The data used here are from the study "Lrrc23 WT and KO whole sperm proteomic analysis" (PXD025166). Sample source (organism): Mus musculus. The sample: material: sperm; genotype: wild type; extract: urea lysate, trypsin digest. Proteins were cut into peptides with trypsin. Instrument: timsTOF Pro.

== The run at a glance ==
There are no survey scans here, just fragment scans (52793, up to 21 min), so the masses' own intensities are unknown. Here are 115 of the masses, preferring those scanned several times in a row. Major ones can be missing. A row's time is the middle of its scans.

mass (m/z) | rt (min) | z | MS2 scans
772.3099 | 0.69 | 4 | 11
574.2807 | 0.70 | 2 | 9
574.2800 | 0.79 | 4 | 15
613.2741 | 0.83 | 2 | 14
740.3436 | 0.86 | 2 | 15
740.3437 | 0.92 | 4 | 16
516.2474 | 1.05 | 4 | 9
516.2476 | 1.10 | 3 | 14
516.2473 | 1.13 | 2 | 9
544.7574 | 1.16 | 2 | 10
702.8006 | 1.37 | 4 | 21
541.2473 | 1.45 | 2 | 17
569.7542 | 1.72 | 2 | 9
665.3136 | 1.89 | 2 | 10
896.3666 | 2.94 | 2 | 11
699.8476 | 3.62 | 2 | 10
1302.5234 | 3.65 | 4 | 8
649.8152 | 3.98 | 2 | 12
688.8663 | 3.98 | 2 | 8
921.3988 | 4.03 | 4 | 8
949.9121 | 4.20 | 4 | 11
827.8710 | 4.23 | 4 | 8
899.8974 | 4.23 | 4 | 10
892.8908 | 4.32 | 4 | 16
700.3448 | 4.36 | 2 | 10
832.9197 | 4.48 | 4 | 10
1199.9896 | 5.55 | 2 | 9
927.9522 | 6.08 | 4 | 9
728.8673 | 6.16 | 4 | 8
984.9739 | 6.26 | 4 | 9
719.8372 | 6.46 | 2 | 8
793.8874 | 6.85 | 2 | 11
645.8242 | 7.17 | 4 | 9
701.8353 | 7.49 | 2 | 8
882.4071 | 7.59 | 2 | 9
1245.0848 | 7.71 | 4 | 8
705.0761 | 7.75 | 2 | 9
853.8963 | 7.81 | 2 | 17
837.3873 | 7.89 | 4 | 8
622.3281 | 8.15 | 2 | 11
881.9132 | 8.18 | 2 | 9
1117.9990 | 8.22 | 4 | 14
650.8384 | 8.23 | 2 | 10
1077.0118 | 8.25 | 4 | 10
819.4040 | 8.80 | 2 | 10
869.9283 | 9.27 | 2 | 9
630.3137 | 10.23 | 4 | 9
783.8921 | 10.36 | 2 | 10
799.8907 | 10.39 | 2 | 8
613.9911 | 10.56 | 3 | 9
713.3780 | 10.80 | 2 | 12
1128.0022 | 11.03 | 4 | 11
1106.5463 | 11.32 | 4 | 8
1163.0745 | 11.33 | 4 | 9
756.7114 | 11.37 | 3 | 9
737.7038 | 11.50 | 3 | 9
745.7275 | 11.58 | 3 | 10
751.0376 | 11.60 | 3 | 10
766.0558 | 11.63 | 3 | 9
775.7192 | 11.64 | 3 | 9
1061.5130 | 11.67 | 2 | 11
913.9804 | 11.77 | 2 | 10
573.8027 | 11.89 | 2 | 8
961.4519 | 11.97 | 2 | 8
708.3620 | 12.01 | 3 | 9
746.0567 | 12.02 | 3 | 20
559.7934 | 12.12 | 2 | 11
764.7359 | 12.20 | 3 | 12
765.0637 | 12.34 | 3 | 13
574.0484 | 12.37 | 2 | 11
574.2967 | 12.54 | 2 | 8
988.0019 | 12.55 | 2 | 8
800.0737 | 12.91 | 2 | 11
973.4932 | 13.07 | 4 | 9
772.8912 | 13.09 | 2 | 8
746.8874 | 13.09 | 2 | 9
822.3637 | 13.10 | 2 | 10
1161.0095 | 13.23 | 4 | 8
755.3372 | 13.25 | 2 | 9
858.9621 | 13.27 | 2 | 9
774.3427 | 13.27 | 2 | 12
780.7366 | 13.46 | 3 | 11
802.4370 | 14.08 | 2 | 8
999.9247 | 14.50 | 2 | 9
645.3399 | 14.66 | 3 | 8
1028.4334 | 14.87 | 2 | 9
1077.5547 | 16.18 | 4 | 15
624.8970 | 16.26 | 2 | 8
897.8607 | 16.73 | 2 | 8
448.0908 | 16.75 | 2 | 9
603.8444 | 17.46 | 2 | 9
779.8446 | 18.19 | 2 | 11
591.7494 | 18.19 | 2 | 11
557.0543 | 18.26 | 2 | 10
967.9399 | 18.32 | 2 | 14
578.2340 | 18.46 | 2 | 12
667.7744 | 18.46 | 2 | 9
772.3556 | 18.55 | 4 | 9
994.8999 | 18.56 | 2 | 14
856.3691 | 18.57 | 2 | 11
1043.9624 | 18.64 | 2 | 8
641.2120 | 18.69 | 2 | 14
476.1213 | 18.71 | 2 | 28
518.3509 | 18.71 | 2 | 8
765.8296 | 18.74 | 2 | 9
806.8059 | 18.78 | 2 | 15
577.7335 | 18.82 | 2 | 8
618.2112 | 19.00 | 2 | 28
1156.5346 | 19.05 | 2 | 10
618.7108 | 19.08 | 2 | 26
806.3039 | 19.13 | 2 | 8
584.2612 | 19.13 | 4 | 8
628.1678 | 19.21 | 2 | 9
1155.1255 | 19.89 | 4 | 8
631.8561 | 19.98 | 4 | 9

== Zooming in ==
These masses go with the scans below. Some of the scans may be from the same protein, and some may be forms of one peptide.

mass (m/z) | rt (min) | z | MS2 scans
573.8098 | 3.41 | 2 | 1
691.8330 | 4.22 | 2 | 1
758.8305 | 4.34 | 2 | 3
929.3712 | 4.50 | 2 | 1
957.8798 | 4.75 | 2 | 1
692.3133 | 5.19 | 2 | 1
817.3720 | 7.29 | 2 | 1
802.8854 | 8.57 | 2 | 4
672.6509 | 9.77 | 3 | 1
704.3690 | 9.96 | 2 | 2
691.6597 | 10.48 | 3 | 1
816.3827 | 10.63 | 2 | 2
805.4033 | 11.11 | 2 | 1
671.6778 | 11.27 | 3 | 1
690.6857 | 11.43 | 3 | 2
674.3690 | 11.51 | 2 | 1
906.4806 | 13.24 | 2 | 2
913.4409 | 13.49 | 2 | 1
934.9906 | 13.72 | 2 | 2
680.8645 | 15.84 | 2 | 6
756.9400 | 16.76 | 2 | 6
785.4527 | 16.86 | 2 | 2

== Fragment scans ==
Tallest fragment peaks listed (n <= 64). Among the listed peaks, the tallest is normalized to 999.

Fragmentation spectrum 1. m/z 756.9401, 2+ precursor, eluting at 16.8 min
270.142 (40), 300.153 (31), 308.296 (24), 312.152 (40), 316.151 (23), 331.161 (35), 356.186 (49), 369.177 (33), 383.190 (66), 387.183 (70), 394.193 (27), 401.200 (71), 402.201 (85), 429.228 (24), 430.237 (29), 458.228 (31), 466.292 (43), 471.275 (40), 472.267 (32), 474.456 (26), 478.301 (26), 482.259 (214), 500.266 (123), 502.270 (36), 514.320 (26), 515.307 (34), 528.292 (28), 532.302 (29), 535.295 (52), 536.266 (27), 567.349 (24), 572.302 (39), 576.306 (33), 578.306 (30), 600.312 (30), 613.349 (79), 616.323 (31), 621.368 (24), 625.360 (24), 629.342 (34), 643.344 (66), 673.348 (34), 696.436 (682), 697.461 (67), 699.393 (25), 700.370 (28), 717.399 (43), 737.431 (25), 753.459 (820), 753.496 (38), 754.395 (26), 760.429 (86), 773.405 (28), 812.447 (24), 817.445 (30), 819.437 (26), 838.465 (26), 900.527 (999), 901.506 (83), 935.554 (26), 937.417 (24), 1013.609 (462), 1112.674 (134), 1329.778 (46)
Putative IDs: {"ALDTVLFGPPLLTR": "90%"}
Peak annotations: {"696.436": "y6", "753.459": "y7", "900.527": "y8", "1013.609": "y9", "1112.674": "y10", "300.153": "b3", "401.200": "b4", "500.266": "b5", "613.349": "b6", "760.429": "b7", "817.445": "b8", "383.190": "b4-18", "482.259": "b5-18", "316.151": "internal-DTV", "429.228": "internal-LDTV"}

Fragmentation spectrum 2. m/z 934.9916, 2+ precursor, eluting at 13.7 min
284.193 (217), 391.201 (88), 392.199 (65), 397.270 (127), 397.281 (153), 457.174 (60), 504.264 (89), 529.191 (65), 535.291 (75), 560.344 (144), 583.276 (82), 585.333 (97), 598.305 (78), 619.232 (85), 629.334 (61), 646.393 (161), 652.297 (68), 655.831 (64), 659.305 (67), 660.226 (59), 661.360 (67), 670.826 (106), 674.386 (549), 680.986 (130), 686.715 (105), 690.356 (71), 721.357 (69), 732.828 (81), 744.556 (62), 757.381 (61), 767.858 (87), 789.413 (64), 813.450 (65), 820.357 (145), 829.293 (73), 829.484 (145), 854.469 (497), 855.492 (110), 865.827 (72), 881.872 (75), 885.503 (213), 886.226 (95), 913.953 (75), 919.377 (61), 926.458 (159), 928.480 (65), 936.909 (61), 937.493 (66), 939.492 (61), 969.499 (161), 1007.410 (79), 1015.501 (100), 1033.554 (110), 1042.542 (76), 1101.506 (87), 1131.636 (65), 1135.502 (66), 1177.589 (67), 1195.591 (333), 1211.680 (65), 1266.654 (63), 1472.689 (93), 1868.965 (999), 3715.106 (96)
Putative IDs: {"(+57.02)-LLIYNPEDPPGSEVLR": "40%", "none of these": "60%"}
Peak annotations: {"854.469": "y8", "969.499": "y9", "1195.591": "y11", "598.305": "y11^2", "1472.689": "y13", "284.193": "b2", "397.281": "b3", "560.344": "b4", "674.386": "b5", "1015.501": "b8", "1266.654": "b11", "585.333": "y5-18", "1177.589": "y11-18", "646.393": "a5", "1868.965": "precursor"}

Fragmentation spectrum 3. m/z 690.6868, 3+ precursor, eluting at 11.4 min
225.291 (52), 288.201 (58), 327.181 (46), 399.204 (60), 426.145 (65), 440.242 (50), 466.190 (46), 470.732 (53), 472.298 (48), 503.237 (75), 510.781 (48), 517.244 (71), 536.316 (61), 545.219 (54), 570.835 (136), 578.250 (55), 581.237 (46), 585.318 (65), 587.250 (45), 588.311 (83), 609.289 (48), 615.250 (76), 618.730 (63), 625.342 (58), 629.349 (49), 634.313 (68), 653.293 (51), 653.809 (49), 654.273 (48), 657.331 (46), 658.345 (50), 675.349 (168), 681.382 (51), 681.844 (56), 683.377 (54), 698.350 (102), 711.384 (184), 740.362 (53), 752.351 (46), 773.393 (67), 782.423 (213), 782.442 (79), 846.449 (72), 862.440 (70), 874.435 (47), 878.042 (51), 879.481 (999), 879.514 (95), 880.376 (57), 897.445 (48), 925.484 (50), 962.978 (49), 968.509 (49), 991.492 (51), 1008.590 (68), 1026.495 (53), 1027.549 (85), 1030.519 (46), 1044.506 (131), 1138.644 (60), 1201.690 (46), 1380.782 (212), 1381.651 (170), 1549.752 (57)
Putative IDs: {"(+57.02)-VGLNFSPGQSFPASQAHLR": "35%", "none of these": "65%"}
Peak annotations: {"288.201": "y2", "711.384": "y6", "782.423": "y7", "879.481": "y8", "440.242": "y8^2", "698.350": "y13^2", "588.311": "b5", "675.349": "b6", "1044.506": "b10", "862.440": "y8-17", "657.331": "b6-18", "1026.495": "b10-18"}

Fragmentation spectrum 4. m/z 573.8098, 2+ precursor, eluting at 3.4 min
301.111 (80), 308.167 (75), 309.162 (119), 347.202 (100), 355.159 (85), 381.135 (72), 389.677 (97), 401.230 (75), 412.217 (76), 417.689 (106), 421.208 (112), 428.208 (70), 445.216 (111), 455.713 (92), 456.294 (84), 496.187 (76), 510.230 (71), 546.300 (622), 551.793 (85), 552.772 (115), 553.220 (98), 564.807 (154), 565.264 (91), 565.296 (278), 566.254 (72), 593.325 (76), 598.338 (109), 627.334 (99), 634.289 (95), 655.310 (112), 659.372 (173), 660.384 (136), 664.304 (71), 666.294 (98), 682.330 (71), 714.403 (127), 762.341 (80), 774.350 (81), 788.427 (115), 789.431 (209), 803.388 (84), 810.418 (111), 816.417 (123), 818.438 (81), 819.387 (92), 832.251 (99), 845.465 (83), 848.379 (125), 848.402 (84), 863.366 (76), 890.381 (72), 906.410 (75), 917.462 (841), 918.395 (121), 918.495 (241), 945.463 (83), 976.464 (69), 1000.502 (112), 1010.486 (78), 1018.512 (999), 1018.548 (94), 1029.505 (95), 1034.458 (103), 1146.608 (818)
Putative IDs: {"KTEELINSGR": "99%"}
Peak annotations: {"546.300": "y5", "659.372": "y6", "788.427": "y7", "917.462": "y8", "1018.512": "y9", "714.403": "b6", "1000.502": "y9-18", "564.807": "precursor-18^2", "565.296": "precursor-17^2", "1146.608": "precursor"}

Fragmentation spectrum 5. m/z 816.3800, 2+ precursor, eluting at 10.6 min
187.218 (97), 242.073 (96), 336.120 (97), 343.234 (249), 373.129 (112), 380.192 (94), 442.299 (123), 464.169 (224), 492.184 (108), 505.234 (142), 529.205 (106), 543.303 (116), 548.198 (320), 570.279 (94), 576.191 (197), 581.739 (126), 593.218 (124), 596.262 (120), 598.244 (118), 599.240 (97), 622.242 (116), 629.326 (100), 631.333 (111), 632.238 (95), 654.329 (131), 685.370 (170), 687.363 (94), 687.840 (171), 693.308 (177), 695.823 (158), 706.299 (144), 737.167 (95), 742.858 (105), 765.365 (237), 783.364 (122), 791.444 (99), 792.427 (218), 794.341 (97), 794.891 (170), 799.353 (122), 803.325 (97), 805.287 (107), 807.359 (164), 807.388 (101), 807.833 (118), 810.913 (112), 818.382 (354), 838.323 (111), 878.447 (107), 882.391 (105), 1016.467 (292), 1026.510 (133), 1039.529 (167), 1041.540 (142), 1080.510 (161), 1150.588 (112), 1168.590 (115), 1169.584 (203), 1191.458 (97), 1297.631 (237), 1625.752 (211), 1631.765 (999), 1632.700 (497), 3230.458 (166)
Putative IDs: {"(+57.02)-YNEETFGYEVPVK": "75%", "none of these": "25%"}
Peak annotations: {"343.234": "y3", "442.299": "y4", "791.444": "y7", "1039.529": "y9", "1168.590": "y10", "1297.631": "y11", "464.169": "b3", "593.218": "b4", "1150.588": "y10-18", "576.191": "b4-17", "807.388": "precursor-18^2", "1631.765": "precursor"}

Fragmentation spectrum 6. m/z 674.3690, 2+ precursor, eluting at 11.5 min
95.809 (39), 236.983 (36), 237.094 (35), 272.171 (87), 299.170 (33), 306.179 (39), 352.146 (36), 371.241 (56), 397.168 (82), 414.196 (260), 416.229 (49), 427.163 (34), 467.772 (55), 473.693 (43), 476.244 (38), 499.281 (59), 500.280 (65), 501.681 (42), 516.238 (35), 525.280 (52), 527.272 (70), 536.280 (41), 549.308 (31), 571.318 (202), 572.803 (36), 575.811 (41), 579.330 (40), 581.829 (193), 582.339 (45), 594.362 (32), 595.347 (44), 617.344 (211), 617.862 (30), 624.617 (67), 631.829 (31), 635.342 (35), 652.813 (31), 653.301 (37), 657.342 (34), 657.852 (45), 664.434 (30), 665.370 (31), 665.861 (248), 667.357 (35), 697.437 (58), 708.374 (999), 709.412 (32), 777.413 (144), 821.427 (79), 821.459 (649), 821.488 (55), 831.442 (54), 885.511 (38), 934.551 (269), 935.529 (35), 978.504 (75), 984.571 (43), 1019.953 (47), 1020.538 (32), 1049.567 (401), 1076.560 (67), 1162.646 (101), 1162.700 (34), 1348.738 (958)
Putative IDs: {"NALDILHAEVPR": "99%"}
Peak annotations: {"272.171": "y2", "371.241": "y3", "500.280": "y4", "571.318": "y5", "708.374": "y6", "821.459": "y7", "934.551": "y8", "467.772": "y8^2", "1049.567": "y9", "525.280": "y9^2", "1162.646": "y10", "581.829": "y10^2", "617.344": "y11^2", "299.170": "b3", "414.196": "b4", "527.272": "b5", "777.413": "b7", "1076.560": "b10", "397.168": "b4-17", "831.442": "b8-17", "416.229": "b8-17^2", "499.281": "a5", "665.370": "precursor-18^2", "665.861": "precursor-17^2"}

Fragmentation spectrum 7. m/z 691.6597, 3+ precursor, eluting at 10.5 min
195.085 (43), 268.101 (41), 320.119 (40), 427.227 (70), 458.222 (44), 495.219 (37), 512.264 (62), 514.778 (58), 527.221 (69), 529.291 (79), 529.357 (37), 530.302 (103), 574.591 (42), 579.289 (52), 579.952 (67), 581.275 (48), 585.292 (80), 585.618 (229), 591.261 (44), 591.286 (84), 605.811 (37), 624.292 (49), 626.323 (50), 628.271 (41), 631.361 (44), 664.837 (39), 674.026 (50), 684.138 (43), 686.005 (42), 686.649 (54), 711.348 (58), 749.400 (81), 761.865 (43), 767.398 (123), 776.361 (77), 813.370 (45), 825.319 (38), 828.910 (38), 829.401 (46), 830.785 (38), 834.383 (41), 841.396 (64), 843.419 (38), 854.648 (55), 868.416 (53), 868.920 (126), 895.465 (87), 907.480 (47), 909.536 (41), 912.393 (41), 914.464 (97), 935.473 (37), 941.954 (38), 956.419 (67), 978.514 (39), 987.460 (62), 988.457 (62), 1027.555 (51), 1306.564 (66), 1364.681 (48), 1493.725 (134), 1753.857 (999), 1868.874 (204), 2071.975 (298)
Putative IDs: {"(+57.02)-FDPYEHEALFHTPVEGK": "80%", "FD(+57.02)PYEHEALFHTPVEGK": "5%", "none of these": "15%"}
These differ only in where the modification sits.
Peak annotations for the leading candidate: {"529.291": "y5", "767.398": "y7", "914.464": "y8", "1027.555": "y9", "1364.681": "y12", "1493.725": "y13", "828.910": "y14^2", "1753.857": "y15", "1868.874": "y16", "320.119": "b2", "1306.564": "b10", "512.264": "y5-17", "749.400": "y7-18", "605.811": "y11-17^2", "868.416": "y15-18^2", "868.920": "y15-17^2", "527.221": "internal-PYEH"}

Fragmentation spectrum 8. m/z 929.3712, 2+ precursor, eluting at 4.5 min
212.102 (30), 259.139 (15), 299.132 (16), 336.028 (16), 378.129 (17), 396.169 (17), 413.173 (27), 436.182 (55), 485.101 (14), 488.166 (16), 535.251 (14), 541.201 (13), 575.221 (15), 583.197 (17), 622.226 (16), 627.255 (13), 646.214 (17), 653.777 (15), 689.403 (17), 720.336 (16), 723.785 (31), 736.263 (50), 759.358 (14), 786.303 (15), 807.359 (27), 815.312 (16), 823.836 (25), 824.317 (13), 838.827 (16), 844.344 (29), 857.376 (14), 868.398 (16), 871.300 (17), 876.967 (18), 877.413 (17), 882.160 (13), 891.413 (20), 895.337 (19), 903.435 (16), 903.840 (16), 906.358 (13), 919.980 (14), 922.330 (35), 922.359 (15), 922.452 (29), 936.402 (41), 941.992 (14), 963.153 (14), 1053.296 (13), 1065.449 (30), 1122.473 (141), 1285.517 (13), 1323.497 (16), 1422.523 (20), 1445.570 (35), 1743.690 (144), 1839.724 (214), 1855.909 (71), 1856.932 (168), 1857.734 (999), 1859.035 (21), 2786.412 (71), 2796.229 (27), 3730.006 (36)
Putative IDs: {"NPSNC(+57.02)YGEESNAVC(+57.02)EK": "99%"}
Peak annotations: {"436.182": "y3", "535.251": "y4", "720.336": "y6", "807.359": "y7", "936.402": "y8", "1065.449": "y9", "1122.473": "y10", "1285.517": "y11", "1445.570": "y12", "823.836": "y14^2", "1743.690": "y15", "212.102": "b2", "299.132": "b3", "413.173": "b4", "736.263": "b6", "922.330": "b8", "1323.497": "b12", "1422.523": "b13", "815.312": "y14-17^2", "1857.734": "precursor", "622.226": "internal-PSNC(+57.02)Y"}

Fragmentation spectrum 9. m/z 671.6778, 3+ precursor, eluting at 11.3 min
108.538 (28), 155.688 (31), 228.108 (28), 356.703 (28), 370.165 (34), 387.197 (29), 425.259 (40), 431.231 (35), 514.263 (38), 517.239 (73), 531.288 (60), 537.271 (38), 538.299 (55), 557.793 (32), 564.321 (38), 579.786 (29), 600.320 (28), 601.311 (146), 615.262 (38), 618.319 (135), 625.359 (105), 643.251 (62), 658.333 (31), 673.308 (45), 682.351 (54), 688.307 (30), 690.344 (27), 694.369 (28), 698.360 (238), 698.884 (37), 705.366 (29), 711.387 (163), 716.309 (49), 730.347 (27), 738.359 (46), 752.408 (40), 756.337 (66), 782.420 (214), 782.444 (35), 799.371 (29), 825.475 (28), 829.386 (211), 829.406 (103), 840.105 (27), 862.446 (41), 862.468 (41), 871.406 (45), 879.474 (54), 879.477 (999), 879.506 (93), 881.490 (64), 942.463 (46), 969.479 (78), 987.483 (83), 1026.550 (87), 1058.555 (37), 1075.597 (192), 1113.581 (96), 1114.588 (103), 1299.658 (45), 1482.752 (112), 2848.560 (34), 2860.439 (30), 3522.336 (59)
Putative IDs: {"VGLNFSPGQSFPASQAHLR": "90%"}
Peak annotations: {"425.259": "y3", "711.387": "y6", "782.420": "y7", "879.477": "y8", "1026.550": "y9", "1113.581": "y10", "698.360": "y13^2", "1482.752": "y14", "531.288": "b5", "618.319": "b6", "987.483": "b10", "694.369": "y6-17", "862.446": "y8-17", "431.231": "y8-18^2", "514.263": "b5-17", "600.320": "b6-18", "969.479": "b10-18", "517.239": "internal-PGQSF", "1114.588": "y10 M+1"}

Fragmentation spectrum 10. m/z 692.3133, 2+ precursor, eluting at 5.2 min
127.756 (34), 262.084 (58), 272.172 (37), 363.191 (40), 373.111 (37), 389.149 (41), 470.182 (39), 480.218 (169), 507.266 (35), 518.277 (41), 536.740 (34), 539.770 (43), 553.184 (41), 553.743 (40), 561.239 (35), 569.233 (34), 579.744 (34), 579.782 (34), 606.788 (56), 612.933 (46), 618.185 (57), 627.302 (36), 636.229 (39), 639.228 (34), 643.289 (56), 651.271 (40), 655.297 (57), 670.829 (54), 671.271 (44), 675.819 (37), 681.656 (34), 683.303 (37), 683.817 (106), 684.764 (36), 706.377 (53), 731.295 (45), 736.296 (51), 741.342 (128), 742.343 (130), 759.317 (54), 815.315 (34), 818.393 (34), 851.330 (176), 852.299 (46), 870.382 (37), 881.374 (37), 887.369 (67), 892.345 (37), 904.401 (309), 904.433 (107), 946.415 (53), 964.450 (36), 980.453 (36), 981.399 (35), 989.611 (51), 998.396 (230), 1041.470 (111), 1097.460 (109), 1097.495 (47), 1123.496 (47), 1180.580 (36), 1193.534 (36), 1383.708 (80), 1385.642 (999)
Putative IDs: {"(+57.02)-DAVHYGGWEHR": "25%", "D(+57.02)AVHYGGWEHR": "5%", "none of these": "70%"}
These differ only in where the modification sits.
Peak annotations for the leading candidate: {"627.302": "y4", "741.342": "y6", "904.401": "y7", "1041.470": "y8", "480.218": "b4", "643.289": "b5", "887.369": "y7-17", "1123.496": "y9-17", "683.303": "precursor-18^2"}

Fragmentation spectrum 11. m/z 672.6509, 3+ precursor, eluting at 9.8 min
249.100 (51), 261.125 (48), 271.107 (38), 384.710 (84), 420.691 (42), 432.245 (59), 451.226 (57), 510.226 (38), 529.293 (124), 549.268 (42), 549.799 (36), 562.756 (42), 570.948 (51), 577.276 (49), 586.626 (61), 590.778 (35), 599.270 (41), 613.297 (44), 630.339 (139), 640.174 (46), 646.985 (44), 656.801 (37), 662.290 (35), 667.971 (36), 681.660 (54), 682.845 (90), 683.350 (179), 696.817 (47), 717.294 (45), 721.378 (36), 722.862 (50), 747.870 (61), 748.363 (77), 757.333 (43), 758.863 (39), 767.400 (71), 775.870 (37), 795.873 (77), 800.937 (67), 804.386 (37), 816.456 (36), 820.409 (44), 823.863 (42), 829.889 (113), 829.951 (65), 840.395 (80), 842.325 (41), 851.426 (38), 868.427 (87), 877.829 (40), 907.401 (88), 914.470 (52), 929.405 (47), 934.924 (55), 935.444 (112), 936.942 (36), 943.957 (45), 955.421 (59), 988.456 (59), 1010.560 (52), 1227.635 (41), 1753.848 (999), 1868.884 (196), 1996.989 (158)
Putative IDs: {"FDPYEHEALFHTPVEGK": "99%"}
Peak annotations: {"432.245": "y4", "529.293": "y5", "630.339": "y6", "767.400": "y7", "914.470": "y8", "549.799": "y10^2", "1227.635": "y11", "682.845": "y12^2", "1753.848": "y15", "1868.884": "y16", "868.427": "y15-18^2", "261.125": "internal-PY", "451.226": "internal-HEAL"}

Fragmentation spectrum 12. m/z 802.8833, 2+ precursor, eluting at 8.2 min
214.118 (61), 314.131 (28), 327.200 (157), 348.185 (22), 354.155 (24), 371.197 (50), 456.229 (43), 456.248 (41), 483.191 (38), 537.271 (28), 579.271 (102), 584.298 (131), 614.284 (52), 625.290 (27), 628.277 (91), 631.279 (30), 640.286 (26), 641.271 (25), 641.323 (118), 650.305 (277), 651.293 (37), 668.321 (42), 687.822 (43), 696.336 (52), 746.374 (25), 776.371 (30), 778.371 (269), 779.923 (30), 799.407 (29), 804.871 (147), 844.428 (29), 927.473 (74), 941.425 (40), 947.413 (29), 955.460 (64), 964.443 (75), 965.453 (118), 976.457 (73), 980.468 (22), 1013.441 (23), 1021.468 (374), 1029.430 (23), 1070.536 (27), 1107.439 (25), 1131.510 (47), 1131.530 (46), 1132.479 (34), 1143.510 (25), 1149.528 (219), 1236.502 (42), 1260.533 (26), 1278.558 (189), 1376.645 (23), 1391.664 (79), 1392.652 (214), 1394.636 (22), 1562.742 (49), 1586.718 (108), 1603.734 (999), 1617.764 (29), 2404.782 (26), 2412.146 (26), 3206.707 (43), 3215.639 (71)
Putative IDs: {"(+57.02)-GVLEQGWQADSTTR": "75%", "none of these": "25%"}
Peak annotations: {"579.271": "y5", "650.305": "y6", "778.371": "y7", "964.443": "y8", "1021.468": "y9", "1149.528": "y10", "1278.558": "y11", "1391.664": "y12", "696.336": "y12^2", "214.118": "b2", "327.200": "b3", "456.248": "b4", "584.298": "b5", "641.323": "b6", "955.460": "b8", "947.413": "y8-17", "1131.510": "y10-18", "631.279": "y11-17^2", "687.822": "y12-17^2"}

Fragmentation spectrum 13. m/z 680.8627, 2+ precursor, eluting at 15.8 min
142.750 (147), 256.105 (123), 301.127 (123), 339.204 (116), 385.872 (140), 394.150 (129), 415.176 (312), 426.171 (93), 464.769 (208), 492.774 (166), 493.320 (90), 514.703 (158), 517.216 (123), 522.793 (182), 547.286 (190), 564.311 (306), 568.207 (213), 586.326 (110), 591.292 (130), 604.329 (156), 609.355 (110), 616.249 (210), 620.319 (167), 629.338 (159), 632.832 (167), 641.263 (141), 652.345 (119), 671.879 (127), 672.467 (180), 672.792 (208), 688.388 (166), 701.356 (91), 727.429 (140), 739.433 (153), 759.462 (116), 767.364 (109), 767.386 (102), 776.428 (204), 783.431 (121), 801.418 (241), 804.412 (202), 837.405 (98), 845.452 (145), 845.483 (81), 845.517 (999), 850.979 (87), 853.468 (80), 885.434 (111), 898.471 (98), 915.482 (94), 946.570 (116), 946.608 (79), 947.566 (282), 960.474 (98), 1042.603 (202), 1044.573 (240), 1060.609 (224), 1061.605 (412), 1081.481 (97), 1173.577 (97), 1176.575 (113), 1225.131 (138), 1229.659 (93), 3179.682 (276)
Putative IDs: {"NWNTPLIFDLK": "90%"}
Peak annotations: {"845.517": "y7", "946.570": "y8", "1060.609": "y9", "301.127": "b2", "415.176": "b3", "1042.603": "y9-18", "1229.659": "y10-17"}

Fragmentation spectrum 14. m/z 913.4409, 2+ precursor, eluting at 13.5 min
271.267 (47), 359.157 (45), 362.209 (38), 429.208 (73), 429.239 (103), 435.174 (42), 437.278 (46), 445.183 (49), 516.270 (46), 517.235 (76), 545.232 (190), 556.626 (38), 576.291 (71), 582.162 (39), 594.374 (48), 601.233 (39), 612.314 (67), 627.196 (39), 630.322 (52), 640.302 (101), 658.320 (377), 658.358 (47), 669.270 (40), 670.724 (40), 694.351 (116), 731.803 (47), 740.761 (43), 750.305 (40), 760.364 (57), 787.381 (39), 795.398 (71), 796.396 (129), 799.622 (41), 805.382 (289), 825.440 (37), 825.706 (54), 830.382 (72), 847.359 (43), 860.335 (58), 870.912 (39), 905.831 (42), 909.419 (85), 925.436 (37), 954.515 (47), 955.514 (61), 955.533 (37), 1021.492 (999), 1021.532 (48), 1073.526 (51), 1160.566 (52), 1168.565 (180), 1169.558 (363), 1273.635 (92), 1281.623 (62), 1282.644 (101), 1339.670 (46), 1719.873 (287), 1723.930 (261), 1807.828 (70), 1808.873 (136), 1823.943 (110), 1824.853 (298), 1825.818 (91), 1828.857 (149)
Putative IDs: {"TQEWLFPETTANFNK": "90%"}
Peak annotations: {"694.351": "y6", "795.398": "y7", "1021.492": "y9", "1168.565": "y10", "1281.623": "y11", "359.157": "b3", "545.232": "b4", "658.320": "b5", "805.382": "b6", "640.302": "b5-18", "787.381": "b6-18", "630.322": "a5"}

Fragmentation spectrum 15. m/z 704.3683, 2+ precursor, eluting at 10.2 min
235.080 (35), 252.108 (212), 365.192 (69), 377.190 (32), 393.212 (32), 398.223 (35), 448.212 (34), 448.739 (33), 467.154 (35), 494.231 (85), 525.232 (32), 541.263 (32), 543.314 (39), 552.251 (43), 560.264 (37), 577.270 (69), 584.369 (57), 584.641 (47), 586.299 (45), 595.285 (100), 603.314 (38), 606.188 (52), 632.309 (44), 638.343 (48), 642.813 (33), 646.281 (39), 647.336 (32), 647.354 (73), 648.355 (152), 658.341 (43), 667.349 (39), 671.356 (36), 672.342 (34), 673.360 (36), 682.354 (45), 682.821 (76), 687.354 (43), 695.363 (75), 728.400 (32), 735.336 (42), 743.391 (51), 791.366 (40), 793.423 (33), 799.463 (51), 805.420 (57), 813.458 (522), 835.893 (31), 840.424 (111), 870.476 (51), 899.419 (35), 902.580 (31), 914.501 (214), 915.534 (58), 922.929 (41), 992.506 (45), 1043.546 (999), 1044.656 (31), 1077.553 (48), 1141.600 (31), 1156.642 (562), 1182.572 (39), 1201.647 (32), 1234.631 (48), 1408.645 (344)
Putative IDs: {"(+57.02)-GHLETPIWIER": "60%", "GH(+57.02)LETPIWIER": "20%", "none of these": "20%"}
These differ only in where the modification sits.
Peak annotations for the leading candidate: {"603.314": "y4", "813.458": "y6", "914.501": "y7", "1043.546": "y8", "1156.642": "y9", "647.354": "y10^2", "252.108": "b2", "365.192": "b3", "494.231": "b4", "595.285": "b5", "805.420": "b7", "586.299": "y4-17", "398.223": "y6-18^2", "638.343": "y10-18^2", "577.270": "b5-18", "695.363": "precursor-18^2"}

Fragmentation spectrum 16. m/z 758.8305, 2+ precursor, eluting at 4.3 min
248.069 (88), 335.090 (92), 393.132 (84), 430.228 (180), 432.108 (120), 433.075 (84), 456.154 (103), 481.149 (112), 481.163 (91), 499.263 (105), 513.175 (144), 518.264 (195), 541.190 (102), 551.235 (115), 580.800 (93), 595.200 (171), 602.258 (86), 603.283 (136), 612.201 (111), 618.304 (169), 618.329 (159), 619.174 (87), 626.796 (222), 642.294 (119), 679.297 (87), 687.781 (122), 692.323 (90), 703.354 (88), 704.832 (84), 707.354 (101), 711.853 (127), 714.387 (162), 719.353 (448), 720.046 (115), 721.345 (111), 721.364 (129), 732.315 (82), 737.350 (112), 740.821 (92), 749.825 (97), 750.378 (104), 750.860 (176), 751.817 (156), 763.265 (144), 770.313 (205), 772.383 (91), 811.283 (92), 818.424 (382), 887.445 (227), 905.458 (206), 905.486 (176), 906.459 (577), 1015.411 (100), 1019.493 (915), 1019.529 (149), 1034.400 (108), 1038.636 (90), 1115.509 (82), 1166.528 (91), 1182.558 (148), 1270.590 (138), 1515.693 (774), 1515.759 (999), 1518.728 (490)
Putative IDs: {"SC(+57.02)SYNSVTTSPDAK": "99%"}
Peak annotations: {"430.228": "y4", "618.304": "y6", "719.353": "y7", "818.424": "y8", "905.458": "y9", "1019.493": "y10", "1182.558": "y11", "248.069": "b2", "612.201": "b5", "887.445": "y9-18", "749.825": "precursor-18^2"}

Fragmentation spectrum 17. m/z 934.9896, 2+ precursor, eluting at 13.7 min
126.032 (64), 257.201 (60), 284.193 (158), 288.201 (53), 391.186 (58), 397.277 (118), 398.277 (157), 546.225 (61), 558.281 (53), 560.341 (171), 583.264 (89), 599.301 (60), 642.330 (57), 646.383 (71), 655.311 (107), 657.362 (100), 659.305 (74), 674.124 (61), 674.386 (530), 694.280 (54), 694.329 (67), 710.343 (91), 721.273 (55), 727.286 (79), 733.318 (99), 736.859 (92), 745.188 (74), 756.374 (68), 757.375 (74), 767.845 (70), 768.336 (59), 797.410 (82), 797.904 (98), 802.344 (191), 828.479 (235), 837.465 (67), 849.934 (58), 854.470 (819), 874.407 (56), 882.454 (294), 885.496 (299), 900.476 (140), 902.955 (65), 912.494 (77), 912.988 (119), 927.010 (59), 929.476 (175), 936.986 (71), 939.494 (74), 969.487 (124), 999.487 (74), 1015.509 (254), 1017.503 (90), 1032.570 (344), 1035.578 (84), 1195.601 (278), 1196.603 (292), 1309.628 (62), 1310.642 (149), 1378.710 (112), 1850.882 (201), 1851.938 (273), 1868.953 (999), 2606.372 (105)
Putative IDs: {"(+57.02)-LLIYNPEDPPGSEVLR": "85%", "none of these": "15%"}
Peak annotations: {"288.201": "y2", "854.470": "y8", "969.487": "y9", "1195.601": "y11", "1309.628": "y12", "655.311": "y12^2", "736.859": "y13^2", "849.934": "y15^2", "284.193": "b2", "397.277": "b3", "560.341": "b4", "674.386": "b5", "900.476": "b7", "1015.509": "b8", "657.362": "b5-17", "882.454": "b7-18", "1868.953": "precursor", "1196.603": "y11 M+1"}

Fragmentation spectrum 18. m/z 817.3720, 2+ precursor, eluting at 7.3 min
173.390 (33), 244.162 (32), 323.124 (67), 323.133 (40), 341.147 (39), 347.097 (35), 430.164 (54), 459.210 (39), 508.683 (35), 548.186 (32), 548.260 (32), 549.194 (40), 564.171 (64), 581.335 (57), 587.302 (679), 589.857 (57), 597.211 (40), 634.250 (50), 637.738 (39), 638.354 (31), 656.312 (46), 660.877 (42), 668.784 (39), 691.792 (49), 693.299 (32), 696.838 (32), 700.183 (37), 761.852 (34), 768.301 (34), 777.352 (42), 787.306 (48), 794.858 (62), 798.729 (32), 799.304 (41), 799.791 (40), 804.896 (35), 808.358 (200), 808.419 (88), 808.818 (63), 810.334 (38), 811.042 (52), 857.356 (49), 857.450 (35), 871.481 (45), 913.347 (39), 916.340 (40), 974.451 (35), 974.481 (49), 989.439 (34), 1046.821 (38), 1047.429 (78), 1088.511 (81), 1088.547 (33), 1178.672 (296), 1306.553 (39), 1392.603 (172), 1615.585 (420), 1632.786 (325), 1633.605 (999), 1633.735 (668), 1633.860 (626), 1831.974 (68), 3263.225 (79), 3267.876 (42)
Putative IDs: {"(+57.02)-LASGC(+57.02)DGSEIPDEVK": "40%", "none of these": "60%"}
Peak annotations: {"587.302": "y5", "1088.511": "y10", "1392.603": "y13", "1047.429": "b10", "787.306": "b8-18", "916.340": "b9-18", "808.358": "precursor-18^2", "1633.735": "precursor"}

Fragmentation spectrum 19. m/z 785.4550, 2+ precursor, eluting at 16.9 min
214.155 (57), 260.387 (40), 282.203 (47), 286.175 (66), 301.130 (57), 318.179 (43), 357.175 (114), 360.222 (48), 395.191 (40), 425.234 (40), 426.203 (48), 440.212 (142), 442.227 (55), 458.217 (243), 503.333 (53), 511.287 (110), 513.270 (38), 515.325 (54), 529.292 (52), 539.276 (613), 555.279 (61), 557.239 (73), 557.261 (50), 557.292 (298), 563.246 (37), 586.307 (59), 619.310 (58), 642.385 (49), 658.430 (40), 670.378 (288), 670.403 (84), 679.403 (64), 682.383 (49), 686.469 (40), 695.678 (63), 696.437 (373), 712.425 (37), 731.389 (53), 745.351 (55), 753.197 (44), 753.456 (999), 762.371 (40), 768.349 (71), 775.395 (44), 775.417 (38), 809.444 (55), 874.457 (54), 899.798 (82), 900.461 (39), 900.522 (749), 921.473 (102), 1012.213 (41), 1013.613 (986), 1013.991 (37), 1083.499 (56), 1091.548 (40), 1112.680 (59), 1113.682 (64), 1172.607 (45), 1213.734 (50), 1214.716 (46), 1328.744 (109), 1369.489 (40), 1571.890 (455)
Against scan 1, this peptide measures about 57.03 Da heavier. Recurring here: that scan's y6, y7, y8, y9 and y10. Moved by the same mass: that scan's b3 to 357.175, b5 to 557.292, b6 to 670.378, b8 to 874.457.
Putative IDs: {"(+57.02)-ALDTVLFGPPLLTR": "70%", "none of these": "30%"}
Peak annotations: {"696.437": "y6", "753.456": "y7", "900.522": "y8", "1013.613": "y9", "1112.680": "y10", "1213.734": "y11", "1328.744": "y12", "357.175": "b3", "458.217": "b4", "557.292": "b5", "670.378": "b6", "874.457": "b8", "679.403": "y6-17", "712.425": "y13-18^2", "440.212": "b4-18", "539.276": "b5-18", "214.155": "a2", "529.292": "a5", "318.179": "internal-LFG", "1113.682": "y10 M+1"}

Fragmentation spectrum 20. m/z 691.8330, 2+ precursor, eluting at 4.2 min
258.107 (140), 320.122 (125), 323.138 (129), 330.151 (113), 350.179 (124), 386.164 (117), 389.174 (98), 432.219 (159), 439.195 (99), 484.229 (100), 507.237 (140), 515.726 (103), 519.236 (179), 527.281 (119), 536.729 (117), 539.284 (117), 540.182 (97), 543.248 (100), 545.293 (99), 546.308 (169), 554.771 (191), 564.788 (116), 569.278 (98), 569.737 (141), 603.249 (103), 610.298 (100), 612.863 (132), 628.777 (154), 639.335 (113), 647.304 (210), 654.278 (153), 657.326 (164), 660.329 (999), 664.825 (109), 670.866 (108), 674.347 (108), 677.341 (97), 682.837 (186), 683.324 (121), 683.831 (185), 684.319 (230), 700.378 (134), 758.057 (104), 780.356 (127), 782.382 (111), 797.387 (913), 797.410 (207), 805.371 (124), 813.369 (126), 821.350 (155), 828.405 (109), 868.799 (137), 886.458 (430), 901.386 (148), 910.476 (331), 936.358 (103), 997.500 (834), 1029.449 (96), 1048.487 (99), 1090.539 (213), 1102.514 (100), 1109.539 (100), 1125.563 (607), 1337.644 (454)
Putative IDs: {"(+57.02)-AEQSLHDLQER": "45%", "AE(+57.02)QSLHDLQER": "20%", "none of these": "35%"}
These differ only in where the modification sits.
Peak annotations for the leading candidate: {"432.219": "y3", "660.329": "y5", "797.387": "y6", "910.476": "y7", "997.500": "y8", "1125.563": "y9", "258.107": "b2", "386.164": "b3", "780.356": "y6-17", "554.771": "y9-17^2", "683.324": "precursor-17^2", "683.831": "precursor-17^2 M+1"}

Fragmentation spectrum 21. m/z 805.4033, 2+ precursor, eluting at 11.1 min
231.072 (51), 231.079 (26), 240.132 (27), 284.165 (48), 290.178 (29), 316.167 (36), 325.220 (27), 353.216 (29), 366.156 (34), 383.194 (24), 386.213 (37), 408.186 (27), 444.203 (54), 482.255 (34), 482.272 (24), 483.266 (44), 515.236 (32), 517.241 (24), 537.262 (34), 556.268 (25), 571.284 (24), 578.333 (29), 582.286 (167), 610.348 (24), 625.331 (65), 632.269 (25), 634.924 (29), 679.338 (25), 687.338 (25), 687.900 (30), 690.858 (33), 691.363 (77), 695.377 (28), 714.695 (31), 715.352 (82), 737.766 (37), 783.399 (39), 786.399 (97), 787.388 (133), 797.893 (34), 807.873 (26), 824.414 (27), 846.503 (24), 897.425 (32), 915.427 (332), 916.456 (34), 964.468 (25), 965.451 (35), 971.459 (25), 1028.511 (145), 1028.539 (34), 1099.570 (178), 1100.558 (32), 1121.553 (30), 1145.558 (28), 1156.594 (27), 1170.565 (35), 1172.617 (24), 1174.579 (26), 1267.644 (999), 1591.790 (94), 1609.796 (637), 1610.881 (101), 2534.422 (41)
Putative IDs: {"(+57.02)-GDLPAALEASIAC(+57.02)HK": "65%", "GD(+57.02)LPAALEASIAC(+57.02)HK": "10%", "none of these": "25%"}
These differ only in where the modification sits.
Peak annotations for the leading candidate: {"444.203": "y3", "515.236": "y4", "715.352": "y6", "786.399": "y7", "915.427": "y8", "1028.511": "y9", "1099.570": "y10", "1267.644": "y12", "690.858": "y13^2", "582.286": "b6", "695.377": "b7", "824.414": "b8", "897.425": "y8-18", "625.331": "y12-18^2", "964.468": "b10-18", "1609.796": "precursor", "240.132": "internal-PAA", "353.216": "internal-LPAA"}

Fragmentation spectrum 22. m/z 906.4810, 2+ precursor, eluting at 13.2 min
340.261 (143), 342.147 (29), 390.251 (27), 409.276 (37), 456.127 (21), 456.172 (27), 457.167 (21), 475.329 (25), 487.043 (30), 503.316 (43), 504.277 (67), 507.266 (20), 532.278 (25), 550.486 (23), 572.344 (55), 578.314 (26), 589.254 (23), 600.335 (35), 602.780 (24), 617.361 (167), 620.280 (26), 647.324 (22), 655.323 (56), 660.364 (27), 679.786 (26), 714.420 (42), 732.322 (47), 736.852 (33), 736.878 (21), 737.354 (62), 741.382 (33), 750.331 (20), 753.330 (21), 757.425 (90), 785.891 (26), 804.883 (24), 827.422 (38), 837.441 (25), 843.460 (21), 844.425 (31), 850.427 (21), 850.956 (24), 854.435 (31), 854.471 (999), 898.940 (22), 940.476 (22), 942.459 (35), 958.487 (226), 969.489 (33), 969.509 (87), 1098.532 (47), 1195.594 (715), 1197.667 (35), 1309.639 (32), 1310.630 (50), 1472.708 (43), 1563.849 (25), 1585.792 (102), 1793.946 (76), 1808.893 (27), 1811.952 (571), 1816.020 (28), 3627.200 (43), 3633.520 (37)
Relative to scan 17, the neutral mass is about 57.02 Da lighter. The peaks in common include scan 17's y8, y9, y11, y12, y12^2 and y13^2. Moved by the same mass: that scan's b3 to 340.261, b4 to 503.316, b5 to 617.361, b7 to 843.460, b8 to 958.487.
Putative IDs: {"LLIYNPEDPPGSEVLR": "99%"}
Peak annotations: {"660.364": "y6", "757.425": "y7", "854.471": "y8", "969.509": "y9", "1098.532": "y10", "1195.594": "y11", "1309.639": "y12", "655.323": "y12^2", "1472.708": "y13", "736.852": "y13^2", "1585.792": "y14", "340.261": "b3", "503.316": "b4", "617.361": "b5", "714.420": "b6", "843.460": "b7", "958.487": "b8", "837.441": "y8-17", "600.335": "b5-17", "940.476": "b8-18", "475.329": "a4", "1811.952": "precursor", "456.172": "internal-NPED"}

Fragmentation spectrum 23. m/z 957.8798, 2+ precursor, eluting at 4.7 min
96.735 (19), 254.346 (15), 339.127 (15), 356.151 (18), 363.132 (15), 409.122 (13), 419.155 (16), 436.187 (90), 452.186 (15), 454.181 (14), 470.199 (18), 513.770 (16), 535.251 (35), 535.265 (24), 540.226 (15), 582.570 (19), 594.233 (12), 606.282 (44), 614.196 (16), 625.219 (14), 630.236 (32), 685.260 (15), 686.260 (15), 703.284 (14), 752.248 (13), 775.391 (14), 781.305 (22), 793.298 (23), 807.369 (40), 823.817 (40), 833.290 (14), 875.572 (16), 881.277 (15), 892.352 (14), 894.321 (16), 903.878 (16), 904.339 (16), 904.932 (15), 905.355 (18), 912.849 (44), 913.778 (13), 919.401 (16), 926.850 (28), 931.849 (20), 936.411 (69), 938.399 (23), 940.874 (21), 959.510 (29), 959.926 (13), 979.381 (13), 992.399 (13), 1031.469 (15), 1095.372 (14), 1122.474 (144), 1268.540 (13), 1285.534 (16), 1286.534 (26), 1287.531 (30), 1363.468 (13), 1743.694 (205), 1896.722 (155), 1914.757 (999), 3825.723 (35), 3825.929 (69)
Against scan 8, this peptide measures about 57.02 Da heavier. Shared peaks include that scan's y3, y4, y7, y8, y10, y11, y14^2 and y15. Shifted by that mass: that scan's b3 to 356.151, b4 to 470.199, b6 to 793.298.
Putative IDs: {"(+57.02)-NPSNC(+57.02)YGEESNAVC(+57.02)EK": "90%"}
Peak annotations: {"436.187": "y3", "535.251": "y4", "606.282": "y5", "807.369": "y7", "936.411": "y8", "1122.474": "y10", "1285.534": "y11", "823.817": "y14^2", "1743.694": "y15", "356.151": "b3", "470.199": "b4", "630.236": "b5", "793.298": "b6", "419.155": "y3-17", "919.401": "y8-17", "339.127": "b3-17", "452.186": "b4-18", "833.290": "b7-17", "1363.468": "b12-17", "1914.757": "precursor"}

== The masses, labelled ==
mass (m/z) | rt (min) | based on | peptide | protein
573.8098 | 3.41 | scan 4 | KTEELINSGR | Plb1
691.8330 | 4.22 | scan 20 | (+57.02)-AEQSLHDLQER (only a guess) | Stim1, if the peptide is right
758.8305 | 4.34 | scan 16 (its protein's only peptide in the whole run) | SC(+57.02)SYNSVTTSPDAK | Cfap57 (rests on one peptide)
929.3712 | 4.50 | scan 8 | NPSNC(+57.02)YGEESNAVC(+57.02)EK | A2M of Bos taurus, a contaminant
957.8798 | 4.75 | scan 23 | (+57.02)-NPSNC(+57.02)YGEESNAVC(+57.02)EK | A2M of Bos taurus, a contaminant
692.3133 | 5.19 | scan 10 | (+57.02)-DAVHYGGWEHR (only a guess) | Ganab, if the peptide is right
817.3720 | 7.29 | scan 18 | (+57.02)-LASGC(+57.02)DGSEIPDEVK (only a guess) | Stk39, if the peptide is right
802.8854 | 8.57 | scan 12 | (+57.02)-GVLEQGWQADSTTR (uncertain) | Cops8, if the peptide is right
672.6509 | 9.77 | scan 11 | FDPYEHEALFHTPVEGK | Grpel1
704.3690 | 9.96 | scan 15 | (+57.02)-GHLETPIWIER (uncertain) | Ganab, if the peptide is right
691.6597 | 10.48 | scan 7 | (+57.02)-FDPYEHEALFHTPVEGK (site uncertain) | Grpel1
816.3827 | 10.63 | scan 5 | (+57.02)-YNEETFGYEVPVK (uncertain) | Mlec, if the peptide is right
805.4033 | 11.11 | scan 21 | (+57.02)-GDLPAALEASIAC(+57.02)HK (uncertain) | Lrpprc, if the peptide is right
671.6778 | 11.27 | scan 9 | VGLNFSPGQSFPASQAHLR | A2M of Bos taurus, a contaminant
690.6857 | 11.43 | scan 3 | (+57.02)-VGLNFSPGQSFPASQAHLR (only a guess) | A2M of Bos taurus, a contaminant, if the peptide is right
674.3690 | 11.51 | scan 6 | NALDILHAEVPR | Plb1
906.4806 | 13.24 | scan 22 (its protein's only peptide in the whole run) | LLIYNPEDPPGSEVLR | Pon3 (rests on one peptide)
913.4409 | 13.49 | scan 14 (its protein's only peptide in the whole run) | TQEWLFPETTANFNK | Cfap206 (rests on one peptide)
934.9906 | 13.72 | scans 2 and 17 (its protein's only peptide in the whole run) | (+57.02)-LLIYNPEDPPGSEVLR | Pon3 (rests on one peptide)
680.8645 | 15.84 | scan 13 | NWNTPLIFDLK | Ift80
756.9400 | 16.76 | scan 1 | ALDTVLFGPPLLTR | Stim1
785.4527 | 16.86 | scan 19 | (+57.02)-ALDTVLFGPPLLTR (uncertain) | Stim1, if the peptide is right

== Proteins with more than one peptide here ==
- Scans 4 and 6: 2 peptides of Phospholipase B1, membrane-associated (Plb1, Q3TTY0). These scans cover residues 540-551 and 611-620 of its 1478 residues.
- Scans 8, 9 and 23: 2 peptides of Alpha-2-macroglobulin (A2M, Q7SIH1, Bos taurus), a common contaminant. These scans cover residues 274-289 and 568-586 of its 1510 residues. Scan 3 may belong here too.